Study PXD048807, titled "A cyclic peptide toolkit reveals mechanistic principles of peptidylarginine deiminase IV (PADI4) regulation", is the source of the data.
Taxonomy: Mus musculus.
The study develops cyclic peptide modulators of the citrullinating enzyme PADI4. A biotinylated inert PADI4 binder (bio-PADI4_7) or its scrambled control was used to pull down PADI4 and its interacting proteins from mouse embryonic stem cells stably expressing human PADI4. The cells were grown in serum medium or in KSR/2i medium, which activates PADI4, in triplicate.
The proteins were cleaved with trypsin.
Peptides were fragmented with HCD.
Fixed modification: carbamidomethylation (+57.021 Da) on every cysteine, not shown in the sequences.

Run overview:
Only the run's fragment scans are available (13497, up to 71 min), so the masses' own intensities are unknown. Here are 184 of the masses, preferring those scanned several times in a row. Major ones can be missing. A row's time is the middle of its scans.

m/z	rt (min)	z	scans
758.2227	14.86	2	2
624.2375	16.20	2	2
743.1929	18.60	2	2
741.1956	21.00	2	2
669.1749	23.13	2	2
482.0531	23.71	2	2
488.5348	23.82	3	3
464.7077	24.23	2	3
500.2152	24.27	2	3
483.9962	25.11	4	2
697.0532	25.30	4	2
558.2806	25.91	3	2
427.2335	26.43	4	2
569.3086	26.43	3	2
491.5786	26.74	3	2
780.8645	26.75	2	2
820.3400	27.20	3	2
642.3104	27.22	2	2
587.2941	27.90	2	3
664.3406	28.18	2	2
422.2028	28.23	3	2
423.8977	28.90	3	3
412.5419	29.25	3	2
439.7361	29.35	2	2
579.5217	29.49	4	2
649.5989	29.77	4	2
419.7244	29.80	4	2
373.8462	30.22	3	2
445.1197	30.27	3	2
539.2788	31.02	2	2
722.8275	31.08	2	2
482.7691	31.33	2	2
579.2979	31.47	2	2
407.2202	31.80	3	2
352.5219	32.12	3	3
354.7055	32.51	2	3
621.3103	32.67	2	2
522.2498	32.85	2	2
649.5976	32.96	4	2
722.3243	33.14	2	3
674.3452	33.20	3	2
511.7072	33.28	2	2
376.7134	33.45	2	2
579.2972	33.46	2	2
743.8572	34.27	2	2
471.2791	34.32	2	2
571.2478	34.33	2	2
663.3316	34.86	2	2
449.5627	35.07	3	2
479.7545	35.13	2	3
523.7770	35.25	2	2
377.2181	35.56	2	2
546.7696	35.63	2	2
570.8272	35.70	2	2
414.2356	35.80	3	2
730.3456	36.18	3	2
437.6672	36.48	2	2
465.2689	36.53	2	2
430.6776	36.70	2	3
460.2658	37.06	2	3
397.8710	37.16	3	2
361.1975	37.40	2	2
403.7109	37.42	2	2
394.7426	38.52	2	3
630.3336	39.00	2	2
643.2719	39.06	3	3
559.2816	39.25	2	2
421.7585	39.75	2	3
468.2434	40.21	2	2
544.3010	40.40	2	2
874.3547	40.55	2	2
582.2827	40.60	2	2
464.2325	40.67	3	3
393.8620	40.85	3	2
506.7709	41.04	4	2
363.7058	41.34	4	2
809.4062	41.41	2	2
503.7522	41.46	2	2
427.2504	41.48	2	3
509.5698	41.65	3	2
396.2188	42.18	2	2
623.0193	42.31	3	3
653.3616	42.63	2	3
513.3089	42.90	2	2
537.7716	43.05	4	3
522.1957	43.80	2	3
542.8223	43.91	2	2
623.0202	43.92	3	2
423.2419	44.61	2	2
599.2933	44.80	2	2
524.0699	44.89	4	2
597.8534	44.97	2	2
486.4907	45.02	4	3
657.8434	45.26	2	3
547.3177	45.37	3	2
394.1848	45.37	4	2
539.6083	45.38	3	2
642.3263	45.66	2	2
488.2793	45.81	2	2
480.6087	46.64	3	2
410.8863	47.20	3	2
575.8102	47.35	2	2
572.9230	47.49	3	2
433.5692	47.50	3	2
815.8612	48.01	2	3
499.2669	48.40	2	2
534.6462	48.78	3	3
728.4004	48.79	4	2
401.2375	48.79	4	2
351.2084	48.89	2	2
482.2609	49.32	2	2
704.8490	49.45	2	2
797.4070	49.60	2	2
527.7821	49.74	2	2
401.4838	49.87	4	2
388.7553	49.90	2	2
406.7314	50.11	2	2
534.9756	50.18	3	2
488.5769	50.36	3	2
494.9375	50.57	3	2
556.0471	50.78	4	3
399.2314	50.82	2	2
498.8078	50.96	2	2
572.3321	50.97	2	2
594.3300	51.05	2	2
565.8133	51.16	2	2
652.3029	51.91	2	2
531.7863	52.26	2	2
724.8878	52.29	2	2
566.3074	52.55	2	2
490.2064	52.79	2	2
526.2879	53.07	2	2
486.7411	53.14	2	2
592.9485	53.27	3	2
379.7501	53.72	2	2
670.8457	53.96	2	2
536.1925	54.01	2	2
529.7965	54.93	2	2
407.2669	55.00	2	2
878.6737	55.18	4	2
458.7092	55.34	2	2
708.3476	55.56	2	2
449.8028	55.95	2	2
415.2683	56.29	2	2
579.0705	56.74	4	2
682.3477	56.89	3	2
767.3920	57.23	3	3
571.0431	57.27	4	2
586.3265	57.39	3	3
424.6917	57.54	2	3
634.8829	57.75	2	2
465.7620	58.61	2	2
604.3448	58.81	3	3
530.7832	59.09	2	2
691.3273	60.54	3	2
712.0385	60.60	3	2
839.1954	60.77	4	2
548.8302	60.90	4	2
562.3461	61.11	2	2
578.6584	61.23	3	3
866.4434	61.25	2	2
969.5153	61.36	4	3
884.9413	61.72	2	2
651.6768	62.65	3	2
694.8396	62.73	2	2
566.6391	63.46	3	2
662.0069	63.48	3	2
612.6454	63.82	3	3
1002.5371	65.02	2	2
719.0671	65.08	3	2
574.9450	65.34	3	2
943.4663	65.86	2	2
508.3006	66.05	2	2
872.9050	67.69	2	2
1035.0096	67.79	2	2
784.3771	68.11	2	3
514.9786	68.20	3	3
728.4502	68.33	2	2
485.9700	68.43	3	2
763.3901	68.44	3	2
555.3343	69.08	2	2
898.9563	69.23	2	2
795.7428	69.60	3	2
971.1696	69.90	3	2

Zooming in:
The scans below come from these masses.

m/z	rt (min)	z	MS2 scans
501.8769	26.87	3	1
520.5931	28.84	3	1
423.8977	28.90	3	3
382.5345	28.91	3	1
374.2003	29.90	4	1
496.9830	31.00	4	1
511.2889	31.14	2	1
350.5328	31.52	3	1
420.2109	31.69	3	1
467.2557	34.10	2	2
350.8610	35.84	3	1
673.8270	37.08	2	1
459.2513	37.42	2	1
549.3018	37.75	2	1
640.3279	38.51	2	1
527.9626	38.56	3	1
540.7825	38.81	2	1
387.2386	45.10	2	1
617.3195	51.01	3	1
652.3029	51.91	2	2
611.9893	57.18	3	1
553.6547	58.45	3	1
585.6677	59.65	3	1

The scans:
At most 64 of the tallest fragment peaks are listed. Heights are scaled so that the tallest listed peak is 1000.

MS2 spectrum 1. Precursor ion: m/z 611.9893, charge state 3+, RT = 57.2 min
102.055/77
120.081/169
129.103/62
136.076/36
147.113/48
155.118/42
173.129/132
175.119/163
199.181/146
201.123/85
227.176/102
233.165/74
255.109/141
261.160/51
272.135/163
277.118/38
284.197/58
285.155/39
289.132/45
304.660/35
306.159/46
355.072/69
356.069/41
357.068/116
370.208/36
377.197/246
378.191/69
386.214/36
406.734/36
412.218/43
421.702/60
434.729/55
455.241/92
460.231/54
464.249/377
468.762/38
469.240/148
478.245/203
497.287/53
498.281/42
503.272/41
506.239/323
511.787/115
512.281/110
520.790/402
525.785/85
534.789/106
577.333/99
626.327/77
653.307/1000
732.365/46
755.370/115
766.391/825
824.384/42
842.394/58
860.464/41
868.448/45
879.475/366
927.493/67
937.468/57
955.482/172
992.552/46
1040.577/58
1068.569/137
Top hit: DRPKEESLLLFEAMR (confidence 99%)
Annotation:
175.119,y1 +R
306.159,y2 +M
377.197,y3 +A
506.239,y4 +E
653.307,y5 +F
766.391,y6 +L
879.475,y7 +L
992.552,y8 +L
272.135,b2 +DR
497.287,b4 +PK
626.327,b5 +E
755.370,b6 +E
378.191,b6++
842.394,b7 +S
421.702,b7++
955.482,b8 +L
478.245,b8++
1068.569,b9 +L
534.789,b9++
289.132,y2-NH3
255.109,b2-NH3
304.660,b5-H2O++
824.384,b7-H2O
937.468,b8-H2O
469.240,b8-H2O++
525.785,b9-H2O++
927.493,a8
1040.577,a9
173.129,int SL-CO
199.181,int LL-CO
201.123,int SL
227.176,int LL
233.165,int LF-CO
261.160,int LF
277.118,int FE
102.055,Imm-E
120.081,Imm-F

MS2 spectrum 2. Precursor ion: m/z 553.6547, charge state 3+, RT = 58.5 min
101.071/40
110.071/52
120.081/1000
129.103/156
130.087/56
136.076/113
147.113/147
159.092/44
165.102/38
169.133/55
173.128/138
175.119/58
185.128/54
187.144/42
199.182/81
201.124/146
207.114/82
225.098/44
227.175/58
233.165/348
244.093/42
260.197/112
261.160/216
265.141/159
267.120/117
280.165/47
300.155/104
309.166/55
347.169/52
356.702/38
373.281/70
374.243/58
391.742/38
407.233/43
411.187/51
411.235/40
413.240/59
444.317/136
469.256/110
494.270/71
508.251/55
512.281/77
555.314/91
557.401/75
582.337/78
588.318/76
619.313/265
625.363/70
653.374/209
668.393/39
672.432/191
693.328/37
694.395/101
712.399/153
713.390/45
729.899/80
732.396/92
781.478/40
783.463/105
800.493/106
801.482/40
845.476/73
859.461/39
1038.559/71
Top hit: KGPQTLSFQDIALLK (confidence 99%)
Annotation:
147.113,y1 +K
260.197,y2 +L
373.281,y3 +L
187.144,y3++
444.317,y4 +A
557.401,y5 +I
672.432,y6 +D
800.493,y7 +Q
411.235,b4
512.281,b5 +T
625.363,b6 +L
712.399,b7 +S
356.702,b7++
859.461,b8 +F
494.270,b9++ +Q
129.103,y1-H2O
130.087,y1-NH3
783.463,y7-NH3
391.742,y7-H2O++
694.395,b7-H2O
173.128,int LS-CO
185.128,int IA
199.182,int LL-CO
201.124,int LS
227.175,int LL
244.093,int QD
300.155,int DIA
413.240,int DIAL
101.071,Imm-Q
120.081,Imm-F

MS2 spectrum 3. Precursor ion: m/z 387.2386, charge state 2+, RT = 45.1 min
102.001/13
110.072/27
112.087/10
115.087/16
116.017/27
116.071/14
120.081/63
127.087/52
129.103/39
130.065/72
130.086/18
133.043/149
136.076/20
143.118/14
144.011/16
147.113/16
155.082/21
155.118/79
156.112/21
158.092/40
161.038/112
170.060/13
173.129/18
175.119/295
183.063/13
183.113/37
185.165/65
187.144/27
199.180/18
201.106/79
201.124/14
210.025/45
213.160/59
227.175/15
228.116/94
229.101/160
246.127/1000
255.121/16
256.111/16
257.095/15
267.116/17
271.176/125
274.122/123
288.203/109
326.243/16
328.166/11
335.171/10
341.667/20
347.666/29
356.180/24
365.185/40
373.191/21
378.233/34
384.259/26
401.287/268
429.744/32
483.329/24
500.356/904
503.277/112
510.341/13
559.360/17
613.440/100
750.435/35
Top hit: MAAVLLR (confidence 95%)
Annotation:
175.119,y1 +R
288.203,y2 +L
401.287,y3 +L
500.356,y4 +V
274.122,b3 +MAA
373.191,b4 +V
158.092,y1-NH3
271.176,y2-NH3
384.259,y3-NH3
483.329,y4-NH3
256.111,b3-H2O
246.127,a3
378.233,precursor-H2O++
185.165,int VL-CO
199.180,int LL-CO
213.160,int VL
227.175,int LL
326.243,int VLL
112.087,Imm-R-NH3

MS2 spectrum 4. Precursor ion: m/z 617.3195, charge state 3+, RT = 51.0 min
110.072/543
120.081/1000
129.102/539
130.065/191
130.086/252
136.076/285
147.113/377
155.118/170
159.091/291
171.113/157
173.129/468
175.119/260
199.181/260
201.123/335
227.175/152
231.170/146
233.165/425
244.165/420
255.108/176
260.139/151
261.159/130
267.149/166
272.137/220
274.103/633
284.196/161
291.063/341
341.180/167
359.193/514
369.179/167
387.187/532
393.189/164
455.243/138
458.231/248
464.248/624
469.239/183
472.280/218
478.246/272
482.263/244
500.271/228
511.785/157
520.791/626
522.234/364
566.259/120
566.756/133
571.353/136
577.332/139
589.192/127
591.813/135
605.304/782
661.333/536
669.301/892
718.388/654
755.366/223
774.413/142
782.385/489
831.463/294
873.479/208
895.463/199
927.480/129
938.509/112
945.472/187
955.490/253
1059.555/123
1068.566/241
Against scan 1, the neutral mass is about 15.99 Da heavier. The peaks in common include that scan's b2, b6, b8, b8++, b9 and y1. Moved by the same mass: that scan's y3 to 393.189, y4 to 522.234, y5 to 669.301, y6 to 782.385, y7 to 895.463.
Top hit: DRPKEESLLLFEAM[Oxidation]R (confidence 99%)
Annotation:
175.119,y1 +R
393.189,y3 +AM[Oxidation]
522.234,y4 +E
669.301,y5 +F
782.385,y6 +L
895.463,y7 +L
272.137,b2 +DR
755.366,b6
955.490,b8 +SL
478.246,b8++
1068.566,b9 +L
605.304,y5-CH4SO
718.388,y6-CH4SO
255.108,b2-NH3
369.179,b6-H2O++
469.239,b8-H2O++
387.187,int KEE
120.081,Imm-F

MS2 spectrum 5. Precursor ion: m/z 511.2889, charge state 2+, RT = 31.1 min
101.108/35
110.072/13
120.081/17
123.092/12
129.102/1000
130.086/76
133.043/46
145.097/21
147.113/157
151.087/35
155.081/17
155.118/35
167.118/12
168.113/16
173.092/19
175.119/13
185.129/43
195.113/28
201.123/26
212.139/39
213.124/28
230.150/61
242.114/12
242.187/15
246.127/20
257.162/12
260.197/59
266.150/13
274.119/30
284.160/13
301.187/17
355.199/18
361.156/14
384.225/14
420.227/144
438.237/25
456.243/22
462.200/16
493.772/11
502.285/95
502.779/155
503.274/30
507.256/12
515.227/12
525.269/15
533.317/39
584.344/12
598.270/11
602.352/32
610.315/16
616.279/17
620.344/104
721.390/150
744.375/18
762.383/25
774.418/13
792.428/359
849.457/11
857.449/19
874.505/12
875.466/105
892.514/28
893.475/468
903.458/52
Top hit: KTATSLCLK (confidence 99%)
Annotation:
147.113,y1 +K
260.197,y2 +L
420.227,y3 +C
533.317,y4 +L
620.344,y5 +S
721.390,y6 +T
792.428,y7 +A
893.475,y8 +T
230.150,b2 +KT
301.187,b3 +A
602.352,b6 +TSL
762.383,b7 +C
875.466,b8 +L
438.237,b8++
129.102,y1-H2O
130.086,y1-NH3
242.187,y2-H2O
774.418,y7-H2O
212.139,b2-H2O
213.124,b2-NH3
284.160,b3-NH3
384.225,b4-H2O
584.344,b6-H2O
744.375,b7-H2O
857.449,b8-H2O
101.108,a1
502.285,precursor-H2O++
502.779,precursor-NH3++
145.097,int TA-CO
155.081,int TA-H2O
173.092,int TA
201.123,int SL
361.156,int SLC
462.200,int TSLC
133.043,Imm-C(cam)

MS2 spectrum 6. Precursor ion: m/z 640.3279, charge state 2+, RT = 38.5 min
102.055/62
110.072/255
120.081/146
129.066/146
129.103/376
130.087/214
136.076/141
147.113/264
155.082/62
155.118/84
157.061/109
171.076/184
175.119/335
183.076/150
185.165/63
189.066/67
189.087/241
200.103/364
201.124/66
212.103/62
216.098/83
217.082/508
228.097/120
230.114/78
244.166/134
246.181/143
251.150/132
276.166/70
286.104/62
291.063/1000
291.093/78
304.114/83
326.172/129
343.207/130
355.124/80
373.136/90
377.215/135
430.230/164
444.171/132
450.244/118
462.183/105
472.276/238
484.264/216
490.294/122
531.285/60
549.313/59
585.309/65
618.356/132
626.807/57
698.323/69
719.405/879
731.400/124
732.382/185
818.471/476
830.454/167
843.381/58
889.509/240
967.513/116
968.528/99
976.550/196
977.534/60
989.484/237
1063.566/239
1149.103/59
Top hit: TDSSAVTQLTTR (confidence 99%)
Annotation:
175.119,y1 +R
276.166,y2 +T
377.215,y3 +T
490.294,y4 +L
618.356,y5 +Q
719.405,y6 +T
818.471,y7 +V
889.509,y8 +A
976.550,y9 +S
1063.566,y10 +S
217.082,b2 +TD
304.114,b3 +S
462.183,b5 +SA
286.104,b3-H2O
373.136,b4-H2O
444.171,b5-H2O
189.087,a2

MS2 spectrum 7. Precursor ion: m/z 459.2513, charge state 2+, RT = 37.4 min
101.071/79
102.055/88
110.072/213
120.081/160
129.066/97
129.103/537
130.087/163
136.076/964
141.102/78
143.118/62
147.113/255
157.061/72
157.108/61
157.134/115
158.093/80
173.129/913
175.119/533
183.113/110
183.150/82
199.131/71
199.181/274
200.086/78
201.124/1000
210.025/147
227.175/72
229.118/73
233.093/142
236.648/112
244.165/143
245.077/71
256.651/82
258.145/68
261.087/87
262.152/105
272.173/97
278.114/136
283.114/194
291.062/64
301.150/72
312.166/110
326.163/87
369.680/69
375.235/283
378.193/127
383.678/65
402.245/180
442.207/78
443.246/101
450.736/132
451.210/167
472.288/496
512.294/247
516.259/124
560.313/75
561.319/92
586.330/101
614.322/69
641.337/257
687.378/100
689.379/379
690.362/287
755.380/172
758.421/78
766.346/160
Top hit: unassigned

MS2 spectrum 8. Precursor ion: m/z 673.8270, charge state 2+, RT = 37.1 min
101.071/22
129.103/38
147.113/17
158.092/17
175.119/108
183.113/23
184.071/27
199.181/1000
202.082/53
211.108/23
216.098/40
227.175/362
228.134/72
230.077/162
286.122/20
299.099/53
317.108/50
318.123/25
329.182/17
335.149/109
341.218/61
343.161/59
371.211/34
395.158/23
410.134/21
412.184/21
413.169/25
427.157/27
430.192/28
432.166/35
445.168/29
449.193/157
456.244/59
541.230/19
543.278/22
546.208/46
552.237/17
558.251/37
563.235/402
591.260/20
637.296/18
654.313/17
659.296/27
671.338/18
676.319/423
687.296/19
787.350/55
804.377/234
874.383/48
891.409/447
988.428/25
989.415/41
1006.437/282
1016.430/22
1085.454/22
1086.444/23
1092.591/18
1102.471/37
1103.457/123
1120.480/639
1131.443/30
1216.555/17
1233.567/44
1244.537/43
Top hit: LLNDSQLNNCR (confidence 99%)
Annotation:
175.119,y1 +R
335.149,y2 +C
449.193,y3 +N
563.235,y4 +N
676.319,y5 +L
804.377,y6 +Q
891.409,y7 +S
1006.437,y8 +D
1120.480,y9 +N
1233.567,y10 +L
227.175,b2 +LL
341.218,b3 +N
456.244,b4 +D
543.278,b5 +S
671.338,b6 +Q
158.092,y1-NH3
318.123,y2-NH3
432.166,y3-NH3
546.208,y4-NH3
659.296,y5-NH3
787.350,y6-NH3
874.383,y7-NH3
988.428,y8-H2O
989.415,y8-NH3
1102.471,y9-H2O
1103.457,y9-NH3
654.313,b6-NH3
199.181,a2
202.082,int ND-CO
216.098,int SQ
228.134,int LN
230.077,int ND
299.099,int NDS-H2O
317.108,int NDS
329.182,int SQL
343.161,int LND
430.192,int LNDS
445.168,int NDSQ
101.071,Imm-Q

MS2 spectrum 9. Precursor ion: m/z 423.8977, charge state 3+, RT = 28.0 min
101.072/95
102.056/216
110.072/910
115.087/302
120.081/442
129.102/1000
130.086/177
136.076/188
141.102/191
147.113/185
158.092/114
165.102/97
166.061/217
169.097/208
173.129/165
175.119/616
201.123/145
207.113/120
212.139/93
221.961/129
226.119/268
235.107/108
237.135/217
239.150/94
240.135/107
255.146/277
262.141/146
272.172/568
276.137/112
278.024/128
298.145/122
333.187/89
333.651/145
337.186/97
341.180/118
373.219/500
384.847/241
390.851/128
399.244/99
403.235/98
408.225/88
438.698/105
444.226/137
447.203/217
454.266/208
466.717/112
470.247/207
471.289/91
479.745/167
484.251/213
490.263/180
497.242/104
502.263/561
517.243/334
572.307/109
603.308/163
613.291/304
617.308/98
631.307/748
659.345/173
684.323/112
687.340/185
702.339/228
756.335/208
Top hit: QKITPAEETPR (confidence 99%)
Annotation:
175.119,y1 +R
272.172,y2 +P
373.219,y3 +T
502.263,y4 +E
631.307,y5 +E
702.339,y6 +A
471.289,b4
158.092,y1-NH3
255.146,y2-NH3
484.251,y4-H2O
613.291,y5-H2O
684.323,y6-H2O
239.150,b2-H2O
240.135,b2-NH3
454.266,b4-NH3
101.072,a1
102.056,Imm-E

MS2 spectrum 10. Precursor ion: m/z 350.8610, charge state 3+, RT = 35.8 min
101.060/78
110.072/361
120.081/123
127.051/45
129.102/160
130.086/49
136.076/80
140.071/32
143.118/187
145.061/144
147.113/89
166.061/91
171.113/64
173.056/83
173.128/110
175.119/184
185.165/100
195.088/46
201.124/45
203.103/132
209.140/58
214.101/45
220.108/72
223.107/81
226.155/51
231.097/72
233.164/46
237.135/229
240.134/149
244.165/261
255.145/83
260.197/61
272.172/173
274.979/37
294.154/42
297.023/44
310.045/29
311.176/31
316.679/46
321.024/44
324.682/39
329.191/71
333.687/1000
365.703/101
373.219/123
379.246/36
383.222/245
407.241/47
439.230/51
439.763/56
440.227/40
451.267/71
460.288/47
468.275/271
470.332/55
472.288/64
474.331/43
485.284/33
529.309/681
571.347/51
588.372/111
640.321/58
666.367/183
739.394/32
Top hit: N[Deamidated]GLVHGVTPR (confidence 99%)
Annotation:
175.119,y1 +R
272.172,y2 +P
373.219,y3 +T
472.288,y4 +V
529.309,y5 +G
666.367,y6 +H
333.687,y6++
383.222,y7++ +V
439.763,y8++ +L
468.275,y9++ +G
173.056,b2 +N[Deamidated]G
255.145,y2-NH3
324.682,y6-H2O++
145.061,a2
143.118,int GL-CO
171.113,int GL
173.128,int VT-CO
195.088,int HG
201.124,int VT
209.140,int VH-CO
237.135,int VH
294.154,int VHG
407.241,int GLVH
110.072,Imm-H

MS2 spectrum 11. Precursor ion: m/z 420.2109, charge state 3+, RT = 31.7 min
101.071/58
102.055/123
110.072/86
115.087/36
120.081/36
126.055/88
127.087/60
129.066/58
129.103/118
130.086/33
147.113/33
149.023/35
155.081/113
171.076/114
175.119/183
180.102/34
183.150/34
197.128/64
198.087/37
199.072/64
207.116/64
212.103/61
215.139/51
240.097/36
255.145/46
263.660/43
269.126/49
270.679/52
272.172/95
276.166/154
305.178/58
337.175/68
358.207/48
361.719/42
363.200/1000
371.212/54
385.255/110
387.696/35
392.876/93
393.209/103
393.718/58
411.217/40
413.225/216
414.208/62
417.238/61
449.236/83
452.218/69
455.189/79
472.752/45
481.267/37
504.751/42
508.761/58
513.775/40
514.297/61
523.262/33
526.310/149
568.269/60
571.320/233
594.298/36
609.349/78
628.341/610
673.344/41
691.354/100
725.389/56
Top hit: QSEQLM[Oxidation]IHTR (confidence 99%)
Annotation:
175.119,y1 +R
276.166,y2 +T
413.225,y3 +H
207.116,y3++
526.310,y4 +I
263.660,y4++
673.344,y5 +M[Oxidation]
337.175,y5++
393.718,y6++ +L
255.145,y4-NH3++
609.349,y5-CH4SO
305.178,y5-CH4SO++
361.719,y6-CH4SO++
449.236,y7-NH3++
198.087,b2-H2O
199.072,b2-NH3
455.189,b4-H2O
568.269,b5-H2O
101.071,a1
414.208,precursor-H2O+++
102.055,Imm-E
110.072,Imm-H

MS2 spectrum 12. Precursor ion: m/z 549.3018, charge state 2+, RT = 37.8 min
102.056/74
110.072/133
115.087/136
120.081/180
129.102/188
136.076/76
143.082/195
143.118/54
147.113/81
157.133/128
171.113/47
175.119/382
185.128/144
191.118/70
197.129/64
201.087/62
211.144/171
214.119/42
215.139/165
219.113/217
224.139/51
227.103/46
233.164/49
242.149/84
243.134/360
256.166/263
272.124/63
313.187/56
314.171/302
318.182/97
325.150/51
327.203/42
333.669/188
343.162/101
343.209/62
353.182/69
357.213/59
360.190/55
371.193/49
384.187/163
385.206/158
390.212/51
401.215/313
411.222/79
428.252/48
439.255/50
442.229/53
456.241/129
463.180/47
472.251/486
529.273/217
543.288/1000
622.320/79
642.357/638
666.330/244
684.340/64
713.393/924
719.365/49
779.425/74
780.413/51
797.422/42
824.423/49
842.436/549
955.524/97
Top hit: AALEAVAAPER (confidence 99%)
Annotation:
175.119,y1 +R
401.215,y3 +PE
472.251,y4 +A
543.288,y5 +A
642.357,y6 +V
713.393,y7 +A
842.436,y8 +E
955.524,y9 +L
143.082,b2 +AA
256.166,b3 +L
385.206,b4 +E
456.241,b5 +A
384.187,y3-NH3
824.423,y8-H2O
115.087,a2
357.213,a4
428.252,a5
143.118,int AV-CO
157.133,int AL-CO
171.113,int AV
185.128,int AL
201.087,int EA
215.139,int LE-CO
227.103,int PE
242.149,int AVA
243.134,int LE
313.187,int AVAA
314.171,int ALE
371.193,int EAVA
102.056,Imm-E

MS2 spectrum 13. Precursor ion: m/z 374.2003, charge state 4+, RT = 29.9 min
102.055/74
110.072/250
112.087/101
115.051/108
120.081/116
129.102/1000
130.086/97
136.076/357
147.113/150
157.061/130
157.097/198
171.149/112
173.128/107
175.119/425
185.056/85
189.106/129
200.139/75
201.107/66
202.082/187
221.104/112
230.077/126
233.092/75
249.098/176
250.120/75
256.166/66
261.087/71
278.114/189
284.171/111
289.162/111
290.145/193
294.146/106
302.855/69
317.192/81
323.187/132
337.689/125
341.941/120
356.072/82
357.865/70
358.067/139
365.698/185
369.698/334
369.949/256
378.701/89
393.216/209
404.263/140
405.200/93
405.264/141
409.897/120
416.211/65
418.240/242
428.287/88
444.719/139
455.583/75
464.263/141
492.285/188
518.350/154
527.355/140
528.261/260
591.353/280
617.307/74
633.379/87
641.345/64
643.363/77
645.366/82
Top hit: EHRPSLEGGLKDR (confidence 99%)
Annotation:
175.119,y1 +R
290.145,y2 +D
418.240,y3 +K
645.366,y6 +GGL
323.187,y6++
357.865,y10+++
409.897,y11+++ +R
455.583,y12+++ +H
341.941,y12++++
201.107,y3-NH3++
378.701,y7-H2O++
249.098,b2-H2O
405.200,b3-H2O
416.211,b7-H2O++
444.719,b8-H2O++
102.055,a1
369.698,precursor-H2O++++
110.072,Imm-H
112.087,Imm-R-NH3
369.949,precursor-H2O++++ isotope

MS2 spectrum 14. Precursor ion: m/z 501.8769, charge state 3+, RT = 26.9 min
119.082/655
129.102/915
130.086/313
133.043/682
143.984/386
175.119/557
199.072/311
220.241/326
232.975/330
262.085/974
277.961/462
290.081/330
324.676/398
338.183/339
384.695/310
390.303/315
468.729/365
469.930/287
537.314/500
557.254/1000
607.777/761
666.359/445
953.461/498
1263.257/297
Top hit: CETCGTEEAKYR (confidence 99%)
Annotation:
175.119,y1 +R
338.183,y2 +Y
537.314,y4 +AK
666.359,y5 +E
953.461,y8 +GTE
557.254,y9++ +C
607.777,y10++ +T
290.081,b2 +CE
324.676,y5-H2O++
468.729,y8-NH3++
133.043,a1
262.085,a2

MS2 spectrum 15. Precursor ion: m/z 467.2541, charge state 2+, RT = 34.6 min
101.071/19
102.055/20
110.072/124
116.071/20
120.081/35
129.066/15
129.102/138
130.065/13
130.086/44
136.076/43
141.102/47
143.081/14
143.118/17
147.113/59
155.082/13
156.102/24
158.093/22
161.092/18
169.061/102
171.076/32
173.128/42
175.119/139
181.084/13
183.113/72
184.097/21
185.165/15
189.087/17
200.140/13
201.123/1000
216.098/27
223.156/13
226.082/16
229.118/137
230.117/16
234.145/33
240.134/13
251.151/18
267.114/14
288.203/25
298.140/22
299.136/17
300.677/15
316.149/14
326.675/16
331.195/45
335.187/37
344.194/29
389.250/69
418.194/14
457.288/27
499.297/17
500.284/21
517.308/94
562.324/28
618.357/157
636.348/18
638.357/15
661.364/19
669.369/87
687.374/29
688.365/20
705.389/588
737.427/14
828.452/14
Top hit: DLSTQTIR (confidence 99%)
Annotation:
175.119,y1 +R
288.203,y2 +I
389.250,y3 +T
517.308,y4 +Q
618.357,y5 +T
705.389,y6 +S
229.118,b2 +DL
316.149,b3 +S
158.093,y1-NH3
499.297,y4-H2O
500.284,y4-NH3
300.677,y5-H2O++
687.374,y6-H2O
688.365,y6-NH3
344.194,y6-H2O++
298.140,b3-H2O
201.123,a2
161.092,int ST-CO
171.076,int ST-H2O
189.087,int ST
418.194,int STQT
101.071,Imm-Q

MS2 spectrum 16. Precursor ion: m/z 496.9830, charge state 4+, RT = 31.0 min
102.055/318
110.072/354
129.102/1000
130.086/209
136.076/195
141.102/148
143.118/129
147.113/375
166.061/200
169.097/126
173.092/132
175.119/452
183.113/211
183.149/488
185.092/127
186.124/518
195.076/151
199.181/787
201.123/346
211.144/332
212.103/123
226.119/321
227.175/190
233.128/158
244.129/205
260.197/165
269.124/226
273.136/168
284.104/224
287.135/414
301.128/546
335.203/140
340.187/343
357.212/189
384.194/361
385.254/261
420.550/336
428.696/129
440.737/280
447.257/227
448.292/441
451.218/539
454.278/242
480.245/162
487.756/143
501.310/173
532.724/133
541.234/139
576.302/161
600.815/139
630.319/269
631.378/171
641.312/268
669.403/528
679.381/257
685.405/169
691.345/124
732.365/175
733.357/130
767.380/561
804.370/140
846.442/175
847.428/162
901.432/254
Top hit: NVIHESSESTPYNTNHR (confidence 90%)
Annotation:
175.119,y1 +R
641.312,y5
804.370,y6 +Y
901.432,y7 +P
451.218,y7++
767.380,b7
384.194,b7++
186.124,a2
102.055,Imm-E
110.072,Imm-H
136.076,Imm-Y

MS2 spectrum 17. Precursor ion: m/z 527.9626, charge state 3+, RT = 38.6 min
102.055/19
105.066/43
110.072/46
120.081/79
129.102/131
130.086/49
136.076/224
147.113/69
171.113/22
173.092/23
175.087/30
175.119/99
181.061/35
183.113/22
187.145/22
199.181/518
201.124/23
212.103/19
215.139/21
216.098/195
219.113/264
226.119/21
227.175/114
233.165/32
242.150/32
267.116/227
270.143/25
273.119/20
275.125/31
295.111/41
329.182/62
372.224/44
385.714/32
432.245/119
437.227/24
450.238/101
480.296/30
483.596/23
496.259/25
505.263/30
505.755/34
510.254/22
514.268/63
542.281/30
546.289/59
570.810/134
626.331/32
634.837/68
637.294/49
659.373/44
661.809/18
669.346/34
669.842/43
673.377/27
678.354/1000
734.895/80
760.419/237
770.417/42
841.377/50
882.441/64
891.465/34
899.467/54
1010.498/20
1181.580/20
Top hit: LISQIQPEVNRER (confidence 99%)
Annotation:
175.119,y1 +R
673.377,y5
899.467,y7 +PE
450.238,y7++
514.268,y8++ +Q
570.810,y9++ +I
634.837,y10++ +Q
678.354,y11++ +S
734.895,y12++ +I
227.175,b2 +LI
882.441,y7-NH3
1010.498,y8-NH3
505.263,y8-H2O++
505.755,y8-NH3++
626.331,y10-NH3++
669.346,y11-H2O++
669.842,y11-NH3++
199.181,a2
183.113,int IS-H2O
201.124,int IS
216.098,int SQ
226.119,int QP
242.150,int QI
329.182,int ISQ
102.055,Imm-E

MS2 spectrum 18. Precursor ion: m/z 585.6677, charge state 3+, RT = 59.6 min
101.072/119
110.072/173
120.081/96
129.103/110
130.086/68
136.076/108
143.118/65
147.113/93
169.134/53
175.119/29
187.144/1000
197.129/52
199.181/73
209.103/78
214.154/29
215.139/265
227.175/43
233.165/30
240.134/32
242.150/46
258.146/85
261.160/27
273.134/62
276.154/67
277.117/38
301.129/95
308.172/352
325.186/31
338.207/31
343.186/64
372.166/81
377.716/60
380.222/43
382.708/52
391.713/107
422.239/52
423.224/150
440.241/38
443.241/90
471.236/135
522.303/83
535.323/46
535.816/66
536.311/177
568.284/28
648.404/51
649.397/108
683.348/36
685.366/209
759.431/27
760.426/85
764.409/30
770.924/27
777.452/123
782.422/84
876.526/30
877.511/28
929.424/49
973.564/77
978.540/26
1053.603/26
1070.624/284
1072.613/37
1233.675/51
Top hit: TLVAHYPPVQILFEK (confidence 99%)
Annotation:
147.113,y1 +K
276.154,y2 +E
423.224,y3 +F
536.311,y4 +L
649.397,y5 +I
777.452,y6 +Q
876.526,y7 +V
973.564,y8 +P
1070.624,y9 +P
535.816,y9++
1233.675,y10 +Y
770.924,y13++ +VAH
215.139,b2 +TL
522.303,b5 +VAH
685.366,b6 +Y
343.186,b6++
782.422,b7 +P
391.713,b7++
440.241,b8++ +P
978.540,b9 +V
129.103,y1-H2O
130.086,y1-NH3
258.146,y2-H2O
759.431,y6-H2O
760.426,y6-NH3
380.222,y6-H2O++
1053.603,y9-NH3
197.129,b2-H2O
764.409,b7-H2O
382.708,b7-H2O++
187.144,a2
199.181,int IL-CO
209.103,int AH
214.154,int QI-CO
227.175,int IL
233.165,int LF-CO
242.150,int QI
261.160,int LF
273.134,int HY-CO
277.117,int FE
301.129,int HY
308.172,int VAH
325.186,int PVQ
372.166,int AHY
422.239,int PPVQ
471.236,int VAHY
535.323,int PPVQI
648.404,int PPVQIL
101.072,Imm-Q
110.072,Imm-H
120.081,Imm-F
136.076,Imm-Y

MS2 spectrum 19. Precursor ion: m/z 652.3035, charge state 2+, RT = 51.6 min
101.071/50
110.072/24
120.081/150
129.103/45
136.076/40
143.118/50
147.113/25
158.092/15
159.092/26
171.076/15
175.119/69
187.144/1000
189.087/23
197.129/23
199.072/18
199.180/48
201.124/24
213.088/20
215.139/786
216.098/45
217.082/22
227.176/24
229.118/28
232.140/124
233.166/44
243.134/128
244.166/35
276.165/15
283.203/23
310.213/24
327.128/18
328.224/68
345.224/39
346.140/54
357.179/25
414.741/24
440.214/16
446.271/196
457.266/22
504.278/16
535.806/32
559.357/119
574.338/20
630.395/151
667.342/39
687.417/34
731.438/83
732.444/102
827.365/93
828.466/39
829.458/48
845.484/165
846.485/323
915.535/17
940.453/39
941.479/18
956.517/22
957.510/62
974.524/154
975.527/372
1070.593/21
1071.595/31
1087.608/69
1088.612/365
Top hit: DTFLCYEVTR (confidence 90%)
Annotation:
175.119,y1 +R
276.165,y2 +T
504.278,y4 +EV
667.342,y5 +Y
827.365,y6 +C
940.453,y7 +L
217.082,b2 +DT
158.092,y1-NH3
199.072,b2-H2O
346.140,b3-H2O
189.087,a2
120.081,Imm-F
136.076,Imm-Y

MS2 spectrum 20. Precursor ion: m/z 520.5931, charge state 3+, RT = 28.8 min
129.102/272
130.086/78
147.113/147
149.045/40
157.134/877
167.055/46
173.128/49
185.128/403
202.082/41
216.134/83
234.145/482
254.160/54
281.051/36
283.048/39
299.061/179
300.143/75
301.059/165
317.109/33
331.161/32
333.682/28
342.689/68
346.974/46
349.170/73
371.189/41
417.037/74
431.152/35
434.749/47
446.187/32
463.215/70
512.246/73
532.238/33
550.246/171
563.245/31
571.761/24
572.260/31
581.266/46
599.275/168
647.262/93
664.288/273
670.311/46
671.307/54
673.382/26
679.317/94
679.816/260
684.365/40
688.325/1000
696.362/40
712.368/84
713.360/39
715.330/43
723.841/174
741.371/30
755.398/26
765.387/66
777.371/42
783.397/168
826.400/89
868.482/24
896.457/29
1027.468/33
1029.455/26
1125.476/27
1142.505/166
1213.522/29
Top hit: LAPREESLNSNDSK (confidence 99%)
Annotation:
147.113,y1 +K
234.145,y2 +S
349.170,y3 +D
463.215,y4 +N
550.246,y5 +S
664.288,y6 +N
777.371,y7 +L
688.325,y12++
723.841,y13++ +A
185.128,b2 +LA
696.362,b6
783.397,b7 +S
129.102,y1-H2O
130.086,y1-NH3
216.134,y2-H2O
331.161,y3-H2O
446.187,y4-NH3
532.238,y5-H2O
647.262,y6-NH3
679.317,y12-H2O++
679.816,y12-NH3++
715.330,y13-NH3++
765.387,b7-H2O
157.134,a2
755.398,a7
202.082,int NS
254.160,int PR
317.109,int SND
431.152,int NSND
512.246,int PREE
599.275,int PREES

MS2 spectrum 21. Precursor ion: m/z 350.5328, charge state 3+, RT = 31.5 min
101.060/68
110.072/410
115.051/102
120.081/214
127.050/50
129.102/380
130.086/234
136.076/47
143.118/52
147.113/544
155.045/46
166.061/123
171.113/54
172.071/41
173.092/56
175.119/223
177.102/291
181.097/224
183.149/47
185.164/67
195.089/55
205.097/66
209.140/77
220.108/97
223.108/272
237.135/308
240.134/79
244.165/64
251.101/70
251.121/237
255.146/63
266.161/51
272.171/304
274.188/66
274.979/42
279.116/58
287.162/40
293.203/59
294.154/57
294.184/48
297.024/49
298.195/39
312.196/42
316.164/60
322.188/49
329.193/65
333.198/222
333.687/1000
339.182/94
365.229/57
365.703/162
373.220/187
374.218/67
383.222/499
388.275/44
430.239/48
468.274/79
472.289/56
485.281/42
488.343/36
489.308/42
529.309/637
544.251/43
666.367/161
Compared with scan 10, this peptide measures about 0.98 Da lighter. Shared peaks include scan 10's y2, y3, y4, y5, y6, y6++, y7++ and y9++. Shifted by that mass: scan 10's b2 to 172.071.
Top hit: NGLVHGVTPR (confidence 99%)
Annotation:
175.119,y1 +R
272.171,y2 +P
373.220,y3 +T
472.289,y4 +V
529.309,y5 +G
666.367,y6 +H
333.687,y6++
383.222,y7++ +V
468.274,y9++ +GL
172.071,b2 +NG
255.146,y2-NH3
374.218,y7-H2O++
155.045,b2-NH3
143.118,int GL-CO
171.113,int GL
195.089,int HG
209.140,int VH-CO
237.135,int VH
294.154,int VHG
110.072,Imm-H

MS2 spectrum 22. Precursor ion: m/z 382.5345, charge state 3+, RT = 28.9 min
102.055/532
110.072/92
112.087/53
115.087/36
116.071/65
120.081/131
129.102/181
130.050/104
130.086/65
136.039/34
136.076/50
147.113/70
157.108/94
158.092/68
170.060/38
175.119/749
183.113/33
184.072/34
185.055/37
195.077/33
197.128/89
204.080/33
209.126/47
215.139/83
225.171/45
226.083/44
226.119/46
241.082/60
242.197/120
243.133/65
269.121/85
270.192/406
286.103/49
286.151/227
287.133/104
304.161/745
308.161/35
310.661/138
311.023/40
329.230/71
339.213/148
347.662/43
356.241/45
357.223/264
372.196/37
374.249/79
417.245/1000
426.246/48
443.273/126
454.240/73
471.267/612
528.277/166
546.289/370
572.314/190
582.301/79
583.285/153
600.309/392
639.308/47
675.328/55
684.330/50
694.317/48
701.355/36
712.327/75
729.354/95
Top hit: RLSNEELER (confidence 99%)
Annotation:
175.119,y1 +R
304.161,y2 +E
417.245,y3 +L
209.126,y3++
546.289,y4 +E
675.328,y5 +E
270.192,b2 +RL
357.223,b3 +S
471.267,b4 +N
600.309,b5 +E
729.354,b6 +E
157.108,y1-H2O
158.092,y1-NH3
286.151,y2-H2O
287.133,y2-NH3
528.277,y4-H2O
339.213,b3-H2O
454.240,b4-NH3
582.301,b5-H2O
583.285,b5-NH3
712.327,b6-NH3
242.197,a2
329.230,a3
443.273,a4
572.314,a5
701.355,a6
215.139,int EL-CO
243.133,int EL
102.055,Imm-E
112.087,Imm-R-NH3

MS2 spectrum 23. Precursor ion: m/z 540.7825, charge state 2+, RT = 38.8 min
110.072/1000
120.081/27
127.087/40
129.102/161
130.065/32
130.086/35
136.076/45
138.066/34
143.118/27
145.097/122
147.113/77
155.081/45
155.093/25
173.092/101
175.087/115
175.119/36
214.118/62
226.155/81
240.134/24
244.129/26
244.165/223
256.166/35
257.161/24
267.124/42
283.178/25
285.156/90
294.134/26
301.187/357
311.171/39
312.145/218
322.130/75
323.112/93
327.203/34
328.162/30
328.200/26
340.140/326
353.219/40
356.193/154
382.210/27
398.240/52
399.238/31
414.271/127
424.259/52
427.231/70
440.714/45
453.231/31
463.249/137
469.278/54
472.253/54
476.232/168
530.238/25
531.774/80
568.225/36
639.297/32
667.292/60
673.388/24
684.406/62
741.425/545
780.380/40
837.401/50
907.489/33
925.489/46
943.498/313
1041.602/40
Top hit: GVM[Oxidation]GPPGAPGPK (confidence 30%)
Annotation:
147.113,y1 +K
244.165,y2 +P
301.187,y3 +G
398.240,y4 +P
469.278,y5 +A
837.401,b10
130.086,y1-NH3
226.155,y2-H2O
283.178,y3-H2O
240.134,b3-CH4SO
129.102,a2
531.774,precursor-H2O++

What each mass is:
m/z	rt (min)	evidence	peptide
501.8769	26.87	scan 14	CETCGTEEAKYR
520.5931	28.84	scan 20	LAPREESLNSNDSK
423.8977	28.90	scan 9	QKITPAEETPR
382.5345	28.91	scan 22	RLSNEELER
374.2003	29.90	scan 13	EHRPSLEGGLKDR
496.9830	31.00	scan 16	NVIHESSESTPYNTNHR
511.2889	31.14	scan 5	KTATSLCLK
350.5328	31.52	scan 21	NGLVHGVTPR
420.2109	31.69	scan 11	QSEQLM[Oxidation]IHTR
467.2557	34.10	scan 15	DLSTQTIR
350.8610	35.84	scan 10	N[Deamidated]GLVHGVTPR
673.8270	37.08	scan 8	LLNDSQLNNCR
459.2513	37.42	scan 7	unassigned
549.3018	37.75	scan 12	AALEAVAAPER
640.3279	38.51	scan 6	TDSSAVTQLTTR
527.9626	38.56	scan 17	LISQIQPEVNRER
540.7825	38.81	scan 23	GVM[Oxidation]GPPGAPGPK (only a guess)
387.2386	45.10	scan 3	MAAVLLR
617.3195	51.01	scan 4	DRPKEESLLLFEAM[Oxidation]R
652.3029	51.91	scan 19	DTFLCYEVTR
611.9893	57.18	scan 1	DRPKEESLLLFEAMR
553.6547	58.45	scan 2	KGPQTLSFQDIALLK
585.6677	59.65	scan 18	TLVAHYPPVQILFEK